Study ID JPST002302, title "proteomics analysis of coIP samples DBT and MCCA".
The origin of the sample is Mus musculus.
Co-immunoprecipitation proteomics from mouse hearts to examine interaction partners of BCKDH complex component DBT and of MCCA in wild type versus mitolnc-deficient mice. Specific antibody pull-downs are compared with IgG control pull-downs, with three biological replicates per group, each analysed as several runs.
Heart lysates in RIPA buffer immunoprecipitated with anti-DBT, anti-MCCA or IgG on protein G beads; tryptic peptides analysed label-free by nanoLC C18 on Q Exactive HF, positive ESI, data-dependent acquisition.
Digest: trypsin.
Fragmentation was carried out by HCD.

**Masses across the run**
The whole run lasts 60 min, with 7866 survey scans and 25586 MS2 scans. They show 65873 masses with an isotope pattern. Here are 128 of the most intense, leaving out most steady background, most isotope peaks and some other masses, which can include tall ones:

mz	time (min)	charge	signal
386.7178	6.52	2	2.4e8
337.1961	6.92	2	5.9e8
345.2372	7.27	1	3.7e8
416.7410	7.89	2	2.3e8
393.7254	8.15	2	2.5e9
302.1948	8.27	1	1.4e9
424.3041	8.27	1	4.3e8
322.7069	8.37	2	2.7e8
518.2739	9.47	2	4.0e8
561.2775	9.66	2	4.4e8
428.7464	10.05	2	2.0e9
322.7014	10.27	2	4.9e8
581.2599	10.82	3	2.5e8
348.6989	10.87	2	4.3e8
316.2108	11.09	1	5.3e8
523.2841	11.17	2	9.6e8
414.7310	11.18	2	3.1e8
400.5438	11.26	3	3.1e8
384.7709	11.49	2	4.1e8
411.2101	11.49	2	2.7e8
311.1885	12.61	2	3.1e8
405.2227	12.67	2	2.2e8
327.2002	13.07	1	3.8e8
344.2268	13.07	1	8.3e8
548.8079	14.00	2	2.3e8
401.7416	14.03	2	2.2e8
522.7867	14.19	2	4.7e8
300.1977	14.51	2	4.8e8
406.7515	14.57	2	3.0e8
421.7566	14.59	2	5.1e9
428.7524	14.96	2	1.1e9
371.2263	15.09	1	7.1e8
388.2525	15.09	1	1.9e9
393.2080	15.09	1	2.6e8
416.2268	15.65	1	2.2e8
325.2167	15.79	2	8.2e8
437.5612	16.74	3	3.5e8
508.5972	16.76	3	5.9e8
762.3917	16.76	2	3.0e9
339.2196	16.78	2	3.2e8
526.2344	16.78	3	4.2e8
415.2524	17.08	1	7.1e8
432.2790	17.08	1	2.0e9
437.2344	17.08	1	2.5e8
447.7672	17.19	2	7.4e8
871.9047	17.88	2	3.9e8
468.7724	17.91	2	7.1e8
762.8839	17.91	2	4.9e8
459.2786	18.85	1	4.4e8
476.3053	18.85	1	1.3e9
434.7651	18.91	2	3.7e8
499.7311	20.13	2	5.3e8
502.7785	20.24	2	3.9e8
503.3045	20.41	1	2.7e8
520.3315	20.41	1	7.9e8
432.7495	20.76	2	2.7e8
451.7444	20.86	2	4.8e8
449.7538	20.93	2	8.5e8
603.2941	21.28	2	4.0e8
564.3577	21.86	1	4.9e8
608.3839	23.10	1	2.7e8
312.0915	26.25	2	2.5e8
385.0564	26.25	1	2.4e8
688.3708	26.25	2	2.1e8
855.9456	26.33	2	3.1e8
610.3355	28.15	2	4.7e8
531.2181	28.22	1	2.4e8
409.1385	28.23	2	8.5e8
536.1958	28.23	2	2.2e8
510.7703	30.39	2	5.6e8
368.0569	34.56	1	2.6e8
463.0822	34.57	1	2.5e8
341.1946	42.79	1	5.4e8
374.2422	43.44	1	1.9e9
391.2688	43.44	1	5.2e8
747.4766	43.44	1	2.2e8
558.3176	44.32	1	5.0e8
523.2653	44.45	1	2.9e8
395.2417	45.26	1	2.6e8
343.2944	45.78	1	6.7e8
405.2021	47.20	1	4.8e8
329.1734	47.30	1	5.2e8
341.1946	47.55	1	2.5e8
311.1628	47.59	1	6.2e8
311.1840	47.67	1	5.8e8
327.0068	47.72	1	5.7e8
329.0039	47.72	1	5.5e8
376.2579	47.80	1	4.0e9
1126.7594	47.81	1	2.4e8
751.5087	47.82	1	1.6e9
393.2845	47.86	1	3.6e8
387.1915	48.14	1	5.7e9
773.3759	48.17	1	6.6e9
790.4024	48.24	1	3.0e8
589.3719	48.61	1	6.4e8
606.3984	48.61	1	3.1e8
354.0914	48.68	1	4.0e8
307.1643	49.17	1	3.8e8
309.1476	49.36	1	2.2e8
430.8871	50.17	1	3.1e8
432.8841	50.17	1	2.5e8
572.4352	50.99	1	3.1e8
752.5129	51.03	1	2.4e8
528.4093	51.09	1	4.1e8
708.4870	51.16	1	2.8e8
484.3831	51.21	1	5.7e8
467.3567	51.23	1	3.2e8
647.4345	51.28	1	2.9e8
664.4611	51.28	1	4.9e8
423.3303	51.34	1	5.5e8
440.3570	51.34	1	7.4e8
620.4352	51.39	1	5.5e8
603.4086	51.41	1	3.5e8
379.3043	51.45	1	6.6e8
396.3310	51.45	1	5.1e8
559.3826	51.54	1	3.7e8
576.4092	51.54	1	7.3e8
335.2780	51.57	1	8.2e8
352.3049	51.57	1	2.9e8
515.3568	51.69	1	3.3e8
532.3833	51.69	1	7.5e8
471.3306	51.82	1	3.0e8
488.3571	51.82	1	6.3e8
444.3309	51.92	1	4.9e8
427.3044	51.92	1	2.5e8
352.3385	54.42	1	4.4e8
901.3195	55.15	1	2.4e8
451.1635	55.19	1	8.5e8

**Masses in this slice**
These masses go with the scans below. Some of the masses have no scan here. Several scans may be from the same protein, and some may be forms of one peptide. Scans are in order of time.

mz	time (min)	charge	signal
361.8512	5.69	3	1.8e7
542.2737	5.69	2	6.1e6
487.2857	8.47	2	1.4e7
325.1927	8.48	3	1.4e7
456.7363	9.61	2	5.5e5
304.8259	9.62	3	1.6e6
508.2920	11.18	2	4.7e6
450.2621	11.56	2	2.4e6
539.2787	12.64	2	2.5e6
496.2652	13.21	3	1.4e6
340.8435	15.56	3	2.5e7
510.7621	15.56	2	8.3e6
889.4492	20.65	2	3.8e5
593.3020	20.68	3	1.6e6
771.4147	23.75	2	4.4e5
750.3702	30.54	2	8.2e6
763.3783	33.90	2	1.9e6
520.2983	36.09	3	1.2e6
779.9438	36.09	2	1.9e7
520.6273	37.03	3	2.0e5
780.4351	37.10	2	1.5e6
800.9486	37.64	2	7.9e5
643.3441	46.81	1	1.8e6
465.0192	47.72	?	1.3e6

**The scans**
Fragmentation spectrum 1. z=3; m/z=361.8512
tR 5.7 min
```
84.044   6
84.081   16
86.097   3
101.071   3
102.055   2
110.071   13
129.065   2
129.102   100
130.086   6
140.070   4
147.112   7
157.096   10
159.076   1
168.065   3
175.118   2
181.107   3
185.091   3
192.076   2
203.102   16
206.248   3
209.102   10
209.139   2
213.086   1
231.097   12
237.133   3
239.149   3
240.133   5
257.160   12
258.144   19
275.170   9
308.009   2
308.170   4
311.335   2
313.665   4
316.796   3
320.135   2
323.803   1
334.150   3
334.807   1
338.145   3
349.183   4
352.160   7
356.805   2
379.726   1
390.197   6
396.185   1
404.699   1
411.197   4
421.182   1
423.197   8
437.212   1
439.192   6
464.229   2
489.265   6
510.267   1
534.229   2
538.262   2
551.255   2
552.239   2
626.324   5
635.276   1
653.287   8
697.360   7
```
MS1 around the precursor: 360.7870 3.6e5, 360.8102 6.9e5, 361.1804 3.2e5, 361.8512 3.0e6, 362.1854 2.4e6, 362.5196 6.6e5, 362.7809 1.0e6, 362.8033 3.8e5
Rank 1: GVTEAHVDQK - 0.99
From: Glutamine amidotransferase-like class 1 domain-containing protein 3, mitochondrial (Gatd3, Q9D172)
Interpreted peaks: {"84.044": "Imm-E-H2O", "84.081": "Imm-K-NH3", "101.071": "Imm-Q", "102.055": "Imm-E", "110.071": "Imm-H", "129.102": "a2", "130.086": "y1-NH3", "147.112": "y1", "157.096": "b2", "181.107": "internal-AH-CO", "203.102": "internal-TE-CO", "209.102": "internal-AH", "209.139": "internal-HV-CO", "213.086": "internal-TE-H2O", "231.097": "internal-TE", "237.133": "internal-HV", "240.133": "b3-H2O", "257.160": "y2-H2O", "258.144": "b3", "275.170": "y2", "308.170": "internal-AHV", "313.665": "y5 2+", "320.135": "internal-EAH-H2O", "338.145": "internal-EAH", "349.183": "y6 2+", "352.160": "internal-HVD", "390.197": "y3", "396.185": "b8-H2O 2+", "404.699": "y7-H2O 2+", "423.197": "internal-AHVD", "437.212": "internal-EAHV", "439.192": "internal-TEAH", "464.229": "y8 2+", "489.265": "y4", "626.324": "y5", "697.360": "y6"}

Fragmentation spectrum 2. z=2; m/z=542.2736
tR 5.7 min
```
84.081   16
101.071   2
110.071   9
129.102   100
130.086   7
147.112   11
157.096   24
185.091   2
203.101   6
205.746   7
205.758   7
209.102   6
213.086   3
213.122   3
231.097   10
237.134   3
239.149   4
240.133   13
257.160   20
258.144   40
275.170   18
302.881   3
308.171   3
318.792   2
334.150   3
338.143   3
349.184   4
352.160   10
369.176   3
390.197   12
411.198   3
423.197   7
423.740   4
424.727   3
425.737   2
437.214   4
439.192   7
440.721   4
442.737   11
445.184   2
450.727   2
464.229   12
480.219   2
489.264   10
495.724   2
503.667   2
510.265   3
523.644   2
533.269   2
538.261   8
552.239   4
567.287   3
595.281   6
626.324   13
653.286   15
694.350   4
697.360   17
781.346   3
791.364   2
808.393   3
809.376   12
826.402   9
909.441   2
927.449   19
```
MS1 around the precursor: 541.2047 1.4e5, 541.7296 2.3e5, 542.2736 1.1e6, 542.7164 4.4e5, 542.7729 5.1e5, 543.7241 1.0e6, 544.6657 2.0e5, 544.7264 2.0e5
Same neutral mass as scan 1, in a different charge state and at about the same time. Shared peaks include that scan's y1, y2, y3, y4, y5, y6, y6 2+ and y8 2+.
Rank 1: GVTEAHVDQK - 0.99
From: Glutamine amidotransferase-like class 1 domain-containing protein 3, mitochondrial (Gatd3, Q9D172)
Interpreted peaks: {"84.081": "Imm-K-NH3", "101.071": "Imm-Q", "110.071": "Imm-H", "129.102": "a2", "130.086": "y1-NH3", "147.112": "y1", "157.096": "b2", "203.101": "internal-TE-CO", "209.102": "internal-AH", "213.086": "internal-TE-H2O", "231.097": "internal-TE", "237.134": "internal-HV", "240.133": "b3-H2O", "257.160": "y2-H2O", "258.144": "b3", "275.170": "y2", "308.171": "internal-AHV", "338.143": "internal-EAH", "349.184": "y6 2+", "352.160": "internal-HVD", "369.176": "b4-H2O", "390.197": "y3", "423.197": "internal-AHVD", "437.214": "internal-EAHV", "439.192": "internal-TEAH", "464.229": "y8 2+", "480.219": "internal-HVDQ", "489.264": "y4", "533.269": "parent-H2O 2+", "567.287": "a6", "595.281": "b6", "626.324": "y5", "694.350": "b7", "697.360": "y6", "791.364": "b8-H2O", "808.393": "y7-H2O", "809.376": "b8", "826.402": "y7", "909.441": "y8-H2O", "927.449": "y8"}

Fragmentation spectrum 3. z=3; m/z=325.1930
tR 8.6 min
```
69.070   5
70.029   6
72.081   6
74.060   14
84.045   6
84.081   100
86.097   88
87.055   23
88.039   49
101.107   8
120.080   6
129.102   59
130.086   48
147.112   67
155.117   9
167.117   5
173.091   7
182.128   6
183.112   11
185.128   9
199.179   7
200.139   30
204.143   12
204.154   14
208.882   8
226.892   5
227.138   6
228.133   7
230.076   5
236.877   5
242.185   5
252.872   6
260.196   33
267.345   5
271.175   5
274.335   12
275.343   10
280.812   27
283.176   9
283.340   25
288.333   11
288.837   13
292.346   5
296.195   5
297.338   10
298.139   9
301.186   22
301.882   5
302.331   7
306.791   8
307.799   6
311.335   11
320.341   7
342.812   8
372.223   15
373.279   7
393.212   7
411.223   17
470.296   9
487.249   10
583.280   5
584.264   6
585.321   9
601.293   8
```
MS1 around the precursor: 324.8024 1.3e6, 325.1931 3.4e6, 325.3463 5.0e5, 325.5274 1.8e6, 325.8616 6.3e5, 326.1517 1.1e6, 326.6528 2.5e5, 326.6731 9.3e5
Rank 1: KATADNLIK - 0.99
From: Enoyl-CoA delta isomerase 1, mitochondrial (Eci1, P42125)
Interpreted peaks: {"74.060": "y1 2+", "84.081": "Imm-K-NH3", "86.097": "Imm-L/I", "87.055": "Imm-N", "88.039": "Imm-D", "101.107": "a1", "129.102": "y1-H2O", "130.086": "y1-NH3", "147.112": "y1", "173.091": "internal-AT", "182.128": "b2-H2O", "183.112": "b2-NH3", "200.139": "b2", "228.133": "internal-NL", "230.076": "internal-DN", "242.185": "y2-H2O", "260.196": "y2", "283.176": "b3-H2O", "301.186": "b3", "372.223": "b4", "373.279": "y3", "470.296": "y4-NH3", "487.249": "b5", "583.280": "b6-H2O", "584.264": "b6-NH3", "585.321": "y5-NH3", "601.293": "b6"}

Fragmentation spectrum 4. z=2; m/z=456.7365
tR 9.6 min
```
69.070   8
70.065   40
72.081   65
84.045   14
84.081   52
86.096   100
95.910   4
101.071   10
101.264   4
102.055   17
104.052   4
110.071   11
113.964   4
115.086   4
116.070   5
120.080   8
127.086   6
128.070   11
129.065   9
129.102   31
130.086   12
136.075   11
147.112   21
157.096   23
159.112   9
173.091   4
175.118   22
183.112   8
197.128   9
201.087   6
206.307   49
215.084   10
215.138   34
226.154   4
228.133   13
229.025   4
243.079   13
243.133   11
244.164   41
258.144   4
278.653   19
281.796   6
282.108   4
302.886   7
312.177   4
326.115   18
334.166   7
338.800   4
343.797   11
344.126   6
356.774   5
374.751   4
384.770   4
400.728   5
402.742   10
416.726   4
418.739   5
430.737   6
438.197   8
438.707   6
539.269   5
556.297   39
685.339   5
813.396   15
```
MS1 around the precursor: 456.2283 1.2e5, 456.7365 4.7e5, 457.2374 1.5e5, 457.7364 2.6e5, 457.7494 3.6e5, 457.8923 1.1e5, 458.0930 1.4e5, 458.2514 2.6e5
Rank 1: VGAEPFHR - 0.98
From: Serine dehydratase-like (Sdsl, Q8R238)
Interpreted peaks: {"70.065": "Imm-P", "72.081": "Imm-V", "84.045": "Imm-E-H2O", "102.055": "Imm-E", "110.071": "Imm-H", "120.080": "Imm-F", "129.102": "a2", "157.096": "b2", "175.118": "y1", "228.133": "b3", "278.653": "y4 2+", "312.177": "y2", "334.166": "y5-H2O 2+", "539.269": "y4-NH3", "556.297": "y4", "685.339": "y5", "813.396": "y7"}

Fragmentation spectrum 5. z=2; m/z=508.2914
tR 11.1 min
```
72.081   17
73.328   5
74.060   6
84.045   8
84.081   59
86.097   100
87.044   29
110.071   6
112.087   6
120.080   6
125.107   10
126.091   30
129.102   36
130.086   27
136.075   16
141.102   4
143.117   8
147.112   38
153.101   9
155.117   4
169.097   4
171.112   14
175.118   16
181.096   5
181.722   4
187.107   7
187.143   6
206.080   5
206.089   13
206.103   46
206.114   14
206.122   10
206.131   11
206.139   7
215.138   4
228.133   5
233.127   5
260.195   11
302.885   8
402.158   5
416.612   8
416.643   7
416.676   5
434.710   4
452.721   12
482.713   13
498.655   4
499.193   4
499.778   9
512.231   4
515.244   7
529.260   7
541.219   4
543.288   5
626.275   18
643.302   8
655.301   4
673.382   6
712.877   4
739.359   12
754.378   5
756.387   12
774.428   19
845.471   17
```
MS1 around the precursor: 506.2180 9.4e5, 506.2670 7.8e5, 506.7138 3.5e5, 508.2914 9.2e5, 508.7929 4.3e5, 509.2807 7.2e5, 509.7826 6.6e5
Relative to scan 3, this peptide measures about 42.01 Da heavier. Shared peaks include that scan's y1 and y2. Moved by the same mass: scan 3's b5 to 529.260, b6 to 643.302.
Rank 1: (ac)-KATADNLIK - 0.90
From: Enoyl-CoA delta isomerase 1, mitochondrial (Eci1, P42125)
Interpreted peaks: {"74.060": "Imm-T", "84.081": "Imm-K-NH3", "86.097": "Imm-L/I", "129.102": "y1-H2O", "130.086": "y1-NH3", "143.117": "a1", "147.112": "y1", "171.112": "b1", "260.195": "y2", "402.158": "internal-TADN", "499.778": "parent-NH3 2+", "512.231": "b5-NH3", "529.260": "b5", "626.275": "b6-NH3", "643.302": "b6", "673.382": "y6", "739.359": "b7-NH3", "756.387": "b7", "774.428": "y7", "845.471": "y8"}

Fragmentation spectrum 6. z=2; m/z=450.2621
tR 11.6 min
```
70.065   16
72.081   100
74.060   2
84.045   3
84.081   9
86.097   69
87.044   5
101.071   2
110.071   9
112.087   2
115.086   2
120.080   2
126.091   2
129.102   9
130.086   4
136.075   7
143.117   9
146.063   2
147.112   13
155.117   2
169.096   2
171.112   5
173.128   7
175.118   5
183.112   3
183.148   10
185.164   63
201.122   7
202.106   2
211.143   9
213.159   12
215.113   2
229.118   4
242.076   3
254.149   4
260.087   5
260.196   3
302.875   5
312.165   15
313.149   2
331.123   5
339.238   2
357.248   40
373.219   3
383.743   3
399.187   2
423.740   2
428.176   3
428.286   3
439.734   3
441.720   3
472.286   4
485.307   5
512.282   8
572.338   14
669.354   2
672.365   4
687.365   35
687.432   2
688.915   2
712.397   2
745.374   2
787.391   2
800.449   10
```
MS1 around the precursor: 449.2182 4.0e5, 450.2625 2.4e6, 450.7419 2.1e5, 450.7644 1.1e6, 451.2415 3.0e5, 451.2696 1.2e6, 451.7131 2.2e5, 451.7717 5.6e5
Rank 1: VLDSGAPIK - 0.99
From: ATP synthase F(1) complex catalytic subunit beta, mitochondrial (Atp5f1b, P56480)
Interpreted peaks: {"70.065": "Imm-P", "72.081": "Imm-V", "84.081": "Imm-K-NH3", "86.097": "Imm-L/I", "129.102": "y1-H2O", "130.086": "y1-NH3", "147.112": "y1", "169.096": "internal-AP", "183.148": "internal-PI-CO", "185.164": "a2", "201.122": "internal-LD-CO", "211.143": "internal-PI", "213.159": "b2", "229.118": "internal-LD", "242.076": "internal-DSG-H2O", "260.087": "internal-DSG", "260.196": "y2", "313.149": "internal-SGAP", "331.123": "internal-DSGA", "339.238": "y3-H2O", "357.248": "y3", "428.286": "y4", "485.307": "y5", "572.338": "y6", "669.354": "y7-H2O", "687.365": "y7", "800.449": "y8"}

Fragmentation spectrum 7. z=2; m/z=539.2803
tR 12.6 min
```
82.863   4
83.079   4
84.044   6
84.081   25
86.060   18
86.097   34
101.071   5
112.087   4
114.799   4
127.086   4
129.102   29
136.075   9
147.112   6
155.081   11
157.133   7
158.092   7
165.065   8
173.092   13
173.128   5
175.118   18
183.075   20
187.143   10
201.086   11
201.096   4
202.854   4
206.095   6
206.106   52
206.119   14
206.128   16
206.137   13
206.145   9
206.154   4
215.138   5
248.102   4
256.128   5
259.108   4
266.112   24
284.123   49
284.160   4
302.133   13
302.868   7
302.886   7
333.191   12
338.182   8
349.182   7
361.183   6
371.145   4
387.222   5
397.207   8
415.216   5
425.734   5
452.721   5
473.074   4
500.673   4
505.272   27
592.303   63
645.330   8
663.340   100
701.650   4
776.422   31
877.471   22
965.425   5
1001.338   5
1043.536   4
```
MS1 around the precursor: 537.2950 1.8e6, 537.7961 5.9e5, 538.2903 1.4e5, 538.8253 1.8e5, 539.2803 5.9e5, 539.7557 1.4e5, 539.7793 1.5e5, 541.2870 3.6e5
Rank 1: (ac)-ASTLASGVSSR - 0.85; or something else - 0.15
Interpreted peaks: {"86.060": "a1", "86.097": "Imm-L/I", "112.087": "Imm-R-NH3", "158.092": "y1-NH3", "173.092": "a2", "175.118": "y1", "183.075": "b2-H2O", "187.143": "internal-TL-CO", "201.086": "b2", "215.138": "internal-TL", "284.123": "b3-H2O", "302.133": "b3", "349.182": "y3", "387.222": "a4", "397.207": "b4-H2O", "415.216": "b4", "505.272": "y5", "592.303": "y6", "645.330": "y7-H2O", "663.340": "y7", "776.422": "y8", "877.471": "y9"}

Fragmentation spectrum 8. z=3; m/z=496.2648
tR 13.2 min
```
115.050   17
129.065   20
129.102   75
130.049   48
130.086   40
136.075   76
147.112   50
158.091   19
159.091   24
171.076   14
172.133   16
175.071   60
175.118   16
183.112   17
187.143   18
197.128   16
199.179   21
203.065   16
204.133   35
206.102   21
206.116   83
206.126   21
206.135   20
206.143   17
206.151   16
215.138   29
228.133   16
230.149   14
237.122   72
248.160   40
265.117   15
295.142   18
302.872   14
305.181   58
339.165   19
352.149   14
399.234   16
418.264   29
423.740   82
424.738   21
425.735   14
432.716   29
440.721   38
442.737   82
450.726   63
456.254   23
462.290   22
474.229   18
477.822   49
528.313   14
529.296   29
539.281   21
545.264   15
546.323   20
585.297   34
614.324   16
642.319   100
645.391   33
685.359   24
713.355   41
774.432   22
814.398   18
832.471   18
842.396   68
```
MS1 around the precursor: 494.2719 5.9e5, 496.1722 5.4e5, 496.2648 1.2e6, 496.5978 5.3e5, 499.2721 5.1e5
Rank 1: RLEGEGAEVQLTGK - 0.99
From: Serine dehydratase-like (Sdsl, Q8R238)
Interpreted peaks: {"129.102": "y1-H2O", "130.086": "y1-NH3", "147.112": "y1", "204.133": "y2", "305.181": "y3", "399.234": "b3", "418.264": "y4", "456.254": "b4", "528.313": "y5-H2O", "529.296": "y5-NH3", "546.323": "y5", "585.297": "b5", "614.324": "a6", "642.319": "b6", "645.391": "y6", "685.359": "a7", "713.355": "b7", "774.432": "y7", "814.398": "a8", "842.396": "b8"}

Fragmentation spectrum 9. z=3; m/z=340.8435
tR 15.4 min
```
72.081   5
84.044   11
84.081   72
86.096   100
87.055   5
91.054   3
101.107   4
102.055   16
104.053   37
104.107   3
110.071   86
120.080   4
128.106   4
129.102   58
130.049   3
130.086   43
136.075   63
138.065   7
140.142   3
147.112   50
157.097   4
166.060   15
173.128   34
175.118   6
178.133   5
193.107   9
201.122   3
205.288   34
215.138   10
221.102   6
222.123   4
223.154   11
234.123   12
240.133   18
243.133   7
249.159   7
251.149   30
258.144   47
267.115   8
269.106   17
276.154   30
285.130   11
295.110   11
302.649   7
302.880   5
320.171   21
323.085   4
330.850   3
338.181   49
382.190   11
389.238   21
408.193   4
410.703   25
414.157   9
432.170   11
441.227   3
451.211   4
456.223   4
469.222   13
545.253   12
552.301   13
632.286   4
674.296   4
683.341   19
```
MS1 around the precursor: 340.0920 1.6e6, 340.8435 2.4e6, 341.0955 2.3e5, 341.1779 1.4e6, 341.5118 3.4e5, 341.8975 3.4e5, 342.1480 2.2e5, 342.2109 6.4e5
Rank 1: SLHMYLEK - 0.99
From: Enoyl-CoA delta isomerase 1, mitochondrial (Eci1, P42125)
Interpreted peaks: {"84.044": "Imm-E-H2O", "84.081": "Imm-K-NH3", "86.096": "Imm-L/I", "101.107": "Imm-K", "102.055": "Imm-E", "104.053": "Imm-M", "110.071": "Imm-H", "129.102": "y1-H2O", "130.086": "y1-NH3", "136.075": "Imm-Y", "147.112": "y1", "173.128": "a2", "201.122": "b2", "215.138": "internal-LE-CO", "223.154": "internal-LH-CO", "243.133": "internal-LE", "251.149": "internal-LH", "258.144": "y2-H2O", "267.115": "internal-MY-CO", "269.106": "internal-HM", "276.154": "y2", "295.110": "internal-MY", "320.171": "b3-H2O", "338.181": "b3", "382.190": "internal-LHM", "389.238": "y3", "408.193": "internal-MYL", "410.703": "y6 2+", "432.170": "internal-HMY", "441.227": "a4", "451.211": "b4-H2O", "469.222": "b4", "545.253": "internal-LHMY", "552.301": "y4", "632.286": "b5", "683.341": "y5"}

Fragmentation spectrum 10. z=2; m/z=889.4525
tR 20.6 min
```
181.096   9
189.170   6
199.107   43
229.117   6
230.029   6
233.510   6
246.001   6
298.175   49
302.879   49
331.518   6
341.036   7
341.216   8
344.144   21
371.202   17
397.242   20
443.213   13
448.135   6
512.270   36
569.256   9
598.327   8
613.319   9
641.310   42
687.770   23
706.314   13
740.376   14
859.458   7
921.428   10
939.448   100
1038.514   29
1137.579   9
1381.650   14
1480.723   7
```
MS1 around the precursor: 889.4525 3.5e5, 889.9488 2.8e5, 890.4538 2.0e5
Rank 1: (ac)-VGVVDEVVPEDQVHSK - 0.90
From: Enoyl-CoA delta isomerase 1, mitochondrial (Eci1, P42125)
Interpreted peaks: {"181.096": "b2-H2O", "199.107": "b2", "229.117": "internal-EV", "298.175": "b3", "344.144": "internal-VDE", "371.202": "y3", "397.242": "b4", "443.213": "internal-VVDE", "512.270": "b5", "569.256": "internal-PEDQV", "598.327": "y5", "613.319": "a6", "641.310": "b6", "706.314": "internal-PEDQVH", "740.376": "b7", "939.448": "y8", "1038.514": "y9", "1137.579": "y10", "1381.650": "y12", "1480.723": "y13"}

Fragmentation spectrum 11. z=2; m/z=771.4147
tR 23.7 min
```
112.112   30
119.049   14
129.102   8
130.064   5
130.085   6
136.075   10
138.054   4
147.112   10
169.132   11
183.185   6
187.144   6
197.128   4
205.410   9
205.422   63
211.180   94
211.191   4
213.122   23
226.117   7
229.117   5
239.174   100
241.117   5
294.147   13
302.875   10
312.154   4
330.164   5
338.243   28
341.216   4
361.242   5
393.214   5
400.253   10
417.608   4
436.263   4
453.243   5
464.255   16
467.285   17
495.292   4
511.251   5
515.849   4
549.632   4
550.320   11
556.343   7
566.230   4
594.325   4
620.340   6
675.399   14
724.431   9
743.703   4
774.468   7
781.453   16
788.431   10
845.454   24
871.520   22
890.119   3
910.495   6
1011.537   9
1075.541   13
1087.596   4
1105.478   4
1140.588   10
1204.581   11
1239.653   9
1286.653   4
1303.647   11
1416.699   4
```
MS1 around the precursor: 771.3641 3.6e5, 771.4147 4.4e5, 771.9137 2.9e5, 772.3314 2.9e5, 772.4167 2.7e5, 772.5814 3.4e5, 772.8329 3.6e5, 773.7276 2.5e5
Rank 1: (+26)-VLVETEGPAGVAVM(ox)K - 0.85; or something else - 0.15
From: Enoyl-CoA delta isomerase 1, mitochondrial (Eci1, P42125)
Interpreted peaks: {"129.102": "y1-H2O", "130.085": "y1-NH3", "147.112": "y1", "211.180": "a2", "226.117": "internal-GPA", "229.117": "internal-VE", "239.174": "b2", "294.147": "y2", "312.154": "internal-VET-H2O", "330.164": "internal-VET", "338.243": "b3", "393.214": "y3", "400.253": "y4-CH4SO", "464.255": "y4", "467.285": "b4", "495.292": "internal-PAGVAV", "550.320": "b5-H2O", "556.343": "y6-CH4SO", "620.340": "y6", "724.431": "y8-CH4SO", "781.453": "y9-CH4SO", "788.431": "y8", "845.454": "y9", "910.495": "y10-CH4SO", "1011.537": "y11-CH4SO", "1075.541": "y11", "1140.588": "y12-CH4SO", "1204.581": "y12", "1239.653": "y13-CH4SO", "1303.647": "y13"}

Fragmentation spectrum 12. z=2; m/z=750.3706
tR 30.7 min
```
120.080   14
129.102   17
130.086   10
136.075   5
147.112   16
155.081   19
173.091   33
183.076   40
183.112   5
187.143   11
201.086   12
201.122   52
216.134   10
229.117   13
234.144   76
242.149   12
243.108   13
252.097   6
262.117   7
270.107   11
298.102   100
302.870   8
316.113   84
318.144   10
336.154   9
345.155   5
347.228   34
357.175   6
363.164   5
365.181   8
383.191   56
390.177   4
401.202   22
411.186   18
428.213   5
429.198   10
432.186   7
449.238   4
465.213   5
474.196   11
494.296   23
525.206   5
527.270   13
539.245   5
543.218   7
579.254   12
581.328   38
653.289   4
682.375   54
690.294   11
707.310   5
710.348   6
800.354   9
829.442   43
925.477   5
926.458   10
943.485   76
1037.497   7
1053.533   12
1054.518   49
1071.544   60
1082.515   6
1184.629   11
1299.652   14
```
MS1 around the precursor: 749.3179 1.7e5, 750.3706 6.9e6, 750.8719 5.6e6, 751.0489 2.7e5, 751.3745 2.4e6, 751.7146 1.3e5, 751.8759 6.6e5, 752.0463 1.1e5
Rank 1: EADIQNFTSFISK - 0.99
From: Enoyl-CoA delta isomerase 1, mitochondrial (Eci1, P42125)
Interpreted peaks: {"120.080": "Imm-F", "129.102": "y1-H2O", "130.086": "y1-NH3", "147.112": "y1", "173.091": "a2", "183.076": "b2-H2O", "183.112": "internal-IS-H2O", "201.086": "b2", "201.122": "internal-IS", "216.134": "y2-H2O", "229.117": "internal-DI", "234.144": "y2", "242.149": "internal-IQ", "243.108": "internal-QN", "262.117": "internal-NF", "298.102": "b3-H2O", "316.113": "b3", "318.144": "internal-FTS-H2O", "336.154": "internal-FTS", "345.155": "internal-NFT-H2O", "347.228": "y3", "357.175": "internal-DIQ", "363.164": "internal-NFT", "390.177": "internal-QNF", "401.202": "a4", "411.186": "b4-H2O", "428.213": "internal-ADIQ", "429.198": "b4", "449.238": "internal-TSFI", "494.296": "y4", "527.270": "y9-H2O 2+", "539.245": "b5-H2O", "581.328": "y5", "653.289": "b6-H2O", "682.375": "y6", "800.354": "b7-H2O", "829.442": "y7", "925.477": "y8-H2O", "926.458": "y8-NH3", "943.485": "y8", "1053.533": "y9-H2O", "1054.518": "y9-NH3", "1071.544": "y9", "1184.629": "y10", "1299.652": "y11"}

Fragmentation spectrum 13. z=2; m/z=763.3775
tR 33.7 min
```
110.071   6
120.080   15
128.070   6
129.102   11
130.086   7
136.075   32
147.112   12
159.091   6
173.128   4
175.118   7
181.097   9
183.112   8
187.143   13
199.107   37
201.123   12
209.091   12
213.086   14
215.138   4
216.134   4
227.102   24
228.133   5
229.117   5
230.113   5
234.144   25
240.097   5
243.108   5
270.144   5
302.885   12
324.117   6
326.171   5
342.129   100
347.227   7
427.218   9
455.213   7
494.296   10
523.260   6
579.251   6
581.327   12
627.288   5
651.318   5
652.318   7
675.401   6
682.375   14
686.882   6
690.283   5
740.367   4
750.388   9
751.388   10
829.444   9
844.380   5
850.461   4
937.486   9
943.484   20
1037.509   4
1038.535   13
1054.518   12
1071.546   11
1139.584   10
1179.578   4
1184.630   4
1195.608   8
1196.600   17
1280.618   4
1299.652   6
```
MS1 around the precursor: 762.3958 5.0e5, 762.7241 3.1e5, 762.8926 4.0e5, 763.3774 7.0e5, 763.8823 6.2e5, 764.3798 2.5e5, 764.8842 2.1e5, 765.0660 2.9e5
Against scan 12, this peptide measures about 26.01 Da heavier. Recurring here: that scan's y4, y5, y6, y7, y8, y9, y10 and y11. Moved by the same mass: that scan's b2 to 227.102, b3 to 342.129, b4 to 455.213.
Rank 1: (+26)-EADIQNFTSFISK - 0.85; or something else - 0.15
From: Enoyl-CoA delta isomerase 1, mitochondrial (Eci1, P42125)
Interpreted peaks: {"120.080": "Imm-F", "128.070": "a1", "129.102": "y1-H2O", "130.086": "y1-NH3", "147.112": "y1", "173.128": "internal-IS-CO", "183.112": "internal-IS-H2O", "199.107": "a2", "201.123": "internal-IS", "209.091": "b2-H2O", "216.134": "y2-H2O", "227.102": "b2", "229.117": "internal-DI", "234.144": "y2", "243.108": "internal-QN", "324.117": "b3-H2O", "342.129": "b3", "347.227": "y3", "427.218": "a4", "455.213": "b4", "494.296": "y4", "581.327": "y5", "682.375": "y6", "829.444": "y7", "844.380": "b7", "943.484": "y8", "1054.518": "y9-NH3", "1071.546": "y9", "1184.630": "y10", "1299.652": "y11"}

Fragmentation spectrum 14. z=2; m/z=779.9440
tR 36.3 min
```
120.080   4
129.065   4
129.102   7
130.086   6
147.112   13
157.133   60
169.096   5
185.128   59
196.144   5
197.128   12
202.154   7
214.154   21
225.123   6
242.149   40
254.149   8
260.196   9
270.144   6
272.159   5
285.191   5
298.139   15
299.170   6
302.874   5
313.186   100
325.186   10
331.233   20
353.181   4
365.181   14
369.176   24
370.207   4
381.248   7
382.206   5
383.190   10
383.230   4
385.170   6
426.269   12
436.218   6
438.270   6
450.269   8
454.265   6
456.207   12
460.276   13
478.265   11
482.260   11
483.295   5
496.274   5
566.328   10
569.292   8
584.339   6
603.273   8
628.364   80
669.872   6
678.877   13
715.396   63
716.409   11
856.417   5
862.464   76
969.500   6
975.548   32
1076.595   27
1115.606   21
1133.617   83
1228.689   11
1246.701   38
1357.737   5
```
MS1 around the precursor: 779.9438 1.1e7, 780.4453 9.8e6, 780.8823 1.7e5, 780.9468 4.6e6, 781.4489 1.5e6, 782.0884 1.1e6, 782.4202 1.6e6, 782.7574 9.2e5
Rank 1: ALQLGTLFSPAEALK - 0.99
From: Enoyl-CoA delta isomerase 1, mitochondrial (Eci1, P42125)
Interpreted peaks: {"120.080": "Imm-F", "129.102": "y1-H2O", "130.086": "y1-NH3", "147.112": "y1", "157.133": "a2", "169.096": "internal-PA", "185.128": "b2", "214.154": "internal-LQ-CO", "242.149": "internal-LQ", "254.149": "internal-LGT-H2O", "260.196": "y2", "272.159": "internal-LGT", "285.191": "a3", "298.139": "internal-PAE", "299.170": "internal-QLG", "313.186": "b3", "331.233": "y3", "369.176": "internal-PAEA", "385.170": "internal-SPAE", "426.269": "b4", "460.276": "y4", "482.260": "internal-PAEAL", "483.295": "b5", "566.328": "b6-H2O", "584.339": "b6", "628.364": "y6", "678.877": "y13-H2O 2+", "715.396": "y7", "862.464": "y8", "975.548": "y9", "1076.595": "y10", "1115.606": "y11-H2O", "1133.617": "y11", "1228.689": "y12-H2O", "1246.701": "y12", "1357.737": "y13-NH3"}

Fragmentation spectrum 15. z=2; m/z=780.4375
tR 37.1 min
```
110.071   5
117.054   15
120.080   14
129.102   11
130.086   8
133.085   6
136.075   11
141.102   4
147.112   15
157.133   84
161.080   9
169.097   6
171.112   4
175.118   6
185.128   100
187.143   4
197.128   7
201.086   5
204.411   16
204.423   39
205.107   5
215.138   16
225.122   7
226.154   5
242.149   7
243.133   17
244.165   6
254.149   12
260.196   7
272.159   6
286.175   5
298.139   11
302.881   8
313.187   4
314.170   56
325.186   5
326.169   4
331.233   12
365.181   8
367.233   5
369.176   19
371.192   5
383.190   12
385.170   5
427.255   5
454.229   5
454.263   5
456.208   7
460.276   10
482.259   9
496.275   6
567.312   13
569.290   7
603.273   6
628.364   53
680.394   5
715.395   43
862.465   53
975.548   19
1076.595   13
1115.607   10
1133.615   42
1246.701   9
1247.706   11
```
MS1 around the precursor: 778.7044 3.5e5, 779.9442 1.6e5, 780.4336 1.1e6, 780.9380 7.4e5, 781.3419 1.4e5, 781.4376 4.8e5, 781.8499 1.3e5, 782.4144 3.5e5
Relative to scan 14, this peptide measures about 0.99 Da heavier. Shared peaks include that scan's y4, y6, y7, y8, y9, y10, y11 and y12. Moved by the same mass: scan 14's b3 to 314.170, b4 to 427.255.
Rank 1: ALQ(deam)LGTLFSPAEALK - 0.99
From: Enoyl-CoA delta isomerase 1, mitochondrial (Eci1, P42125)
Interpreted peaks: {"120.080": "Imm-F", "129.102": "y1-H2O", "130.086": "y1-NH3", "141.102": "internal-PA-CO", "147.112": "y1", "157.133": "a2", "169.097": "internal-PA", "171.112": "internal-LG", "185.128": "b2", "187.143": "internal-TL-CO", "197.128": "internal-TL-H2O", "201.086": "internal-AE", "215.138": "internal-TL", "243.133": "internal-LQ(deam)", "254.149": "internal-LGT-H2O", "260.196": "y2", "272.159": "internal-LGT", "286.175": "a3", "298.139": "internal-PAE", "314.170": "b3", "331.233": "y3", "369.176": "internal-PAEA", "385.170": "internal-SPAE", "427.255": "b4", "460.276": "y4", "482.259": "internal-PAEAL", "567.312": "y11 2+", "628.364": "y6", "680.394": "b7-H2O", "715.395": "y7", "862.465": "y8", "975.548": "y9", "1076.595": "y10", "1115.607": "y11-H2O", "1133.615": "y11", "1246.701": "y12", "1247.706": "y12 iso1"}

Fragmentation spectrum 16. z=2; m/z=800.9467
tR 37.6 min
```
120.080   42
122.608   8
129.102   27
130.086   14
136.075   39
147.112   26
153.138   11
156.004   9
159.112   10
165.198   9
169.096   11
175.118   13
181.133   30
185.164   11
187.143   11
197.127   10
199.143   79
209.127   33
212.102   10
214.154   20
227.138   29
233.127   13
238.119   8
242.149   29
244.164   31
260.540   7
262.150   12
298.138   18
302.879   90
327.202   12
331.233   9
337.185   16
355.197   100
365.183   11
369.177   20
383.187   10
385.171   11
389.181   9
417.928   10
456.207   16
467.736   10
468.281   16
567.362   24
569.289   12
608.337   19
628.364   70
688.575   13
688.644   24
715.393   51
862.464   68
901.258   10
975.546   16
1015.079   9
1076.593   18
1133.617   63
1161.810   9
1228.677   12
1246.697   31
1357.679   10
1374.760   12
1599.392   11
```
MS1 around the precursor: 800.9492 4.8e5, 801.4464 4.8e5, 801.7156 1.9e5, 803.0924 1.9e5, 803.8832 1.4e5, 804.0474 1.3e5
Relative to scan 14, the neutral mass is about 42.01 Da heavier. Shared peaks include scan 14's y3, y6, y7, y8, y9, y10, y11 and y12. Moved by the same mass: scan 14's b2 to 227.138, b3 to 355.197, b4 to 468.281.
Rank 1: (ac)-ALQLGTLFSPAEALK - 0.70; or something else - 0.30
From: Enoyl-CoA delta isomerase 1, mitochondrial (Eci1, P42125), if the peptide is right
Interpreted peaks: {"120.080": "Imm-F", "129.102": "y1-H2O", "130.086": "y1-NH3", "147.112": "y1", "169.096": "internal-PA", "199.143": "a2", "209.127": "b2-H2O", "214.154": "internal-LQ-CO", "227.138": "b2", "242.149": "internal-LQ", "298.138": "internal-PAE", "327.202": "a3", "331.233": "y3", "337.185": "b3-H2O", "355.197": "b3", "369.177": "internal-PAEA", "385.171": "internal-SPAE", "468.281": "b4", "608.337": "b6-H2O", "628.364": "y6", "715.393": "y7", "862.464": "y8", "975.546": "y9", "1076.593": "y10", "1133.617": "y11", "1246.697": "y12", "1374.760": "y13"}

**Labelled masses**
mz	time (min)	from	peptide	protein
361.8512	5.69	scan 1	GVTEAHVDQK	Gatd3
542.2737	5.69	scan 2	GVTEAHVDQK	Gatd3
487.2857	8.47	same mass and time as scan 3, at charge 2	KATADNLIK	Eci1
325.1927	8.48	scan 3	KATADNLIK	Eci1
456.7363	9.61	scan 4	VGAEPFHR	Sdsl
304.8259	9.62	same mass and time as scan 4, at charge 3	VGAEPFHR	Sdsl
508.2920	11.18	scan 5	(ac)-KATADNLIK	Eci1
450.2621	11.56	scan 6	VLDSGAPIK	Atp5f1b
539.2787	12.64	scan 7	(ac)-ASTLASGVSSR	-
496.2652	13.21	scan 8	RLEGEGAEVQLTGK	Sdsl
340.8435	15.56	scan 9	SLHMYLEK	Eci1
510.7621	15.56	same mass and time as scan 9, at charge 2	SLHMYLEK	Eci1
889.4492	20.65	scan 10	(ac)-VGVVDEVVPEDQVHSK	Eci1
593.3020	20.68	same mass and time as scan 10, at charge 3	(ac)-VGVVDEVVPEDQVHSK	Eci1
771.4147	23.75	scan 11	(+26)-VLVETEGPAGVAVM(ox)K	Eci1
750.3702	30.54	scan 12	EADIQNFTSFISK	Eci1
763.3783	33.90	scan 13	(+26)-EADIQNFTSFISK	Eci1
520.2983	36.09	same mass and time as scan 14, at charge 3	ALQLGTLFSPAEALK	Eci1
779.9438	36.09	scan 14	ALQLGTLFSPAEALK	Eci1
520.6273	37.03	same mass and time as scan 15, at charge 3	ALQ(deam)LGTLFSPAEALK	Eci1
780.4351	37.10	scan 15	ALQ(deam)LGTLFSPAEALK	Eci1
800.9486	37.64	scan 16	(ac)-ALQLGTLFSPAEALK (uncertain)	Eci1, if the peptide is right
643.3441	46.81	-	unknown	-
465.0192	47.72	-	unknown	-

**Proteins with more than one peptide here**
- Scans 3, 5, 9, 10, 11, 12, 13, 14 and 15: 6 peptides of Enoyl-CoA delta isomerase 1, mitochondrial (Eci1, P42125). These scans cover residues 34-48, 192-222, 247-255, 258-270 and 276-283 of its 289 residues. Scan 16 may belong here too.
- Scans 4 and 8: 2 peptides of Serine dehydratase-like (Sdsl, Q8R238). These scans cover residues 9-16 and 105-118 of its 329 residues.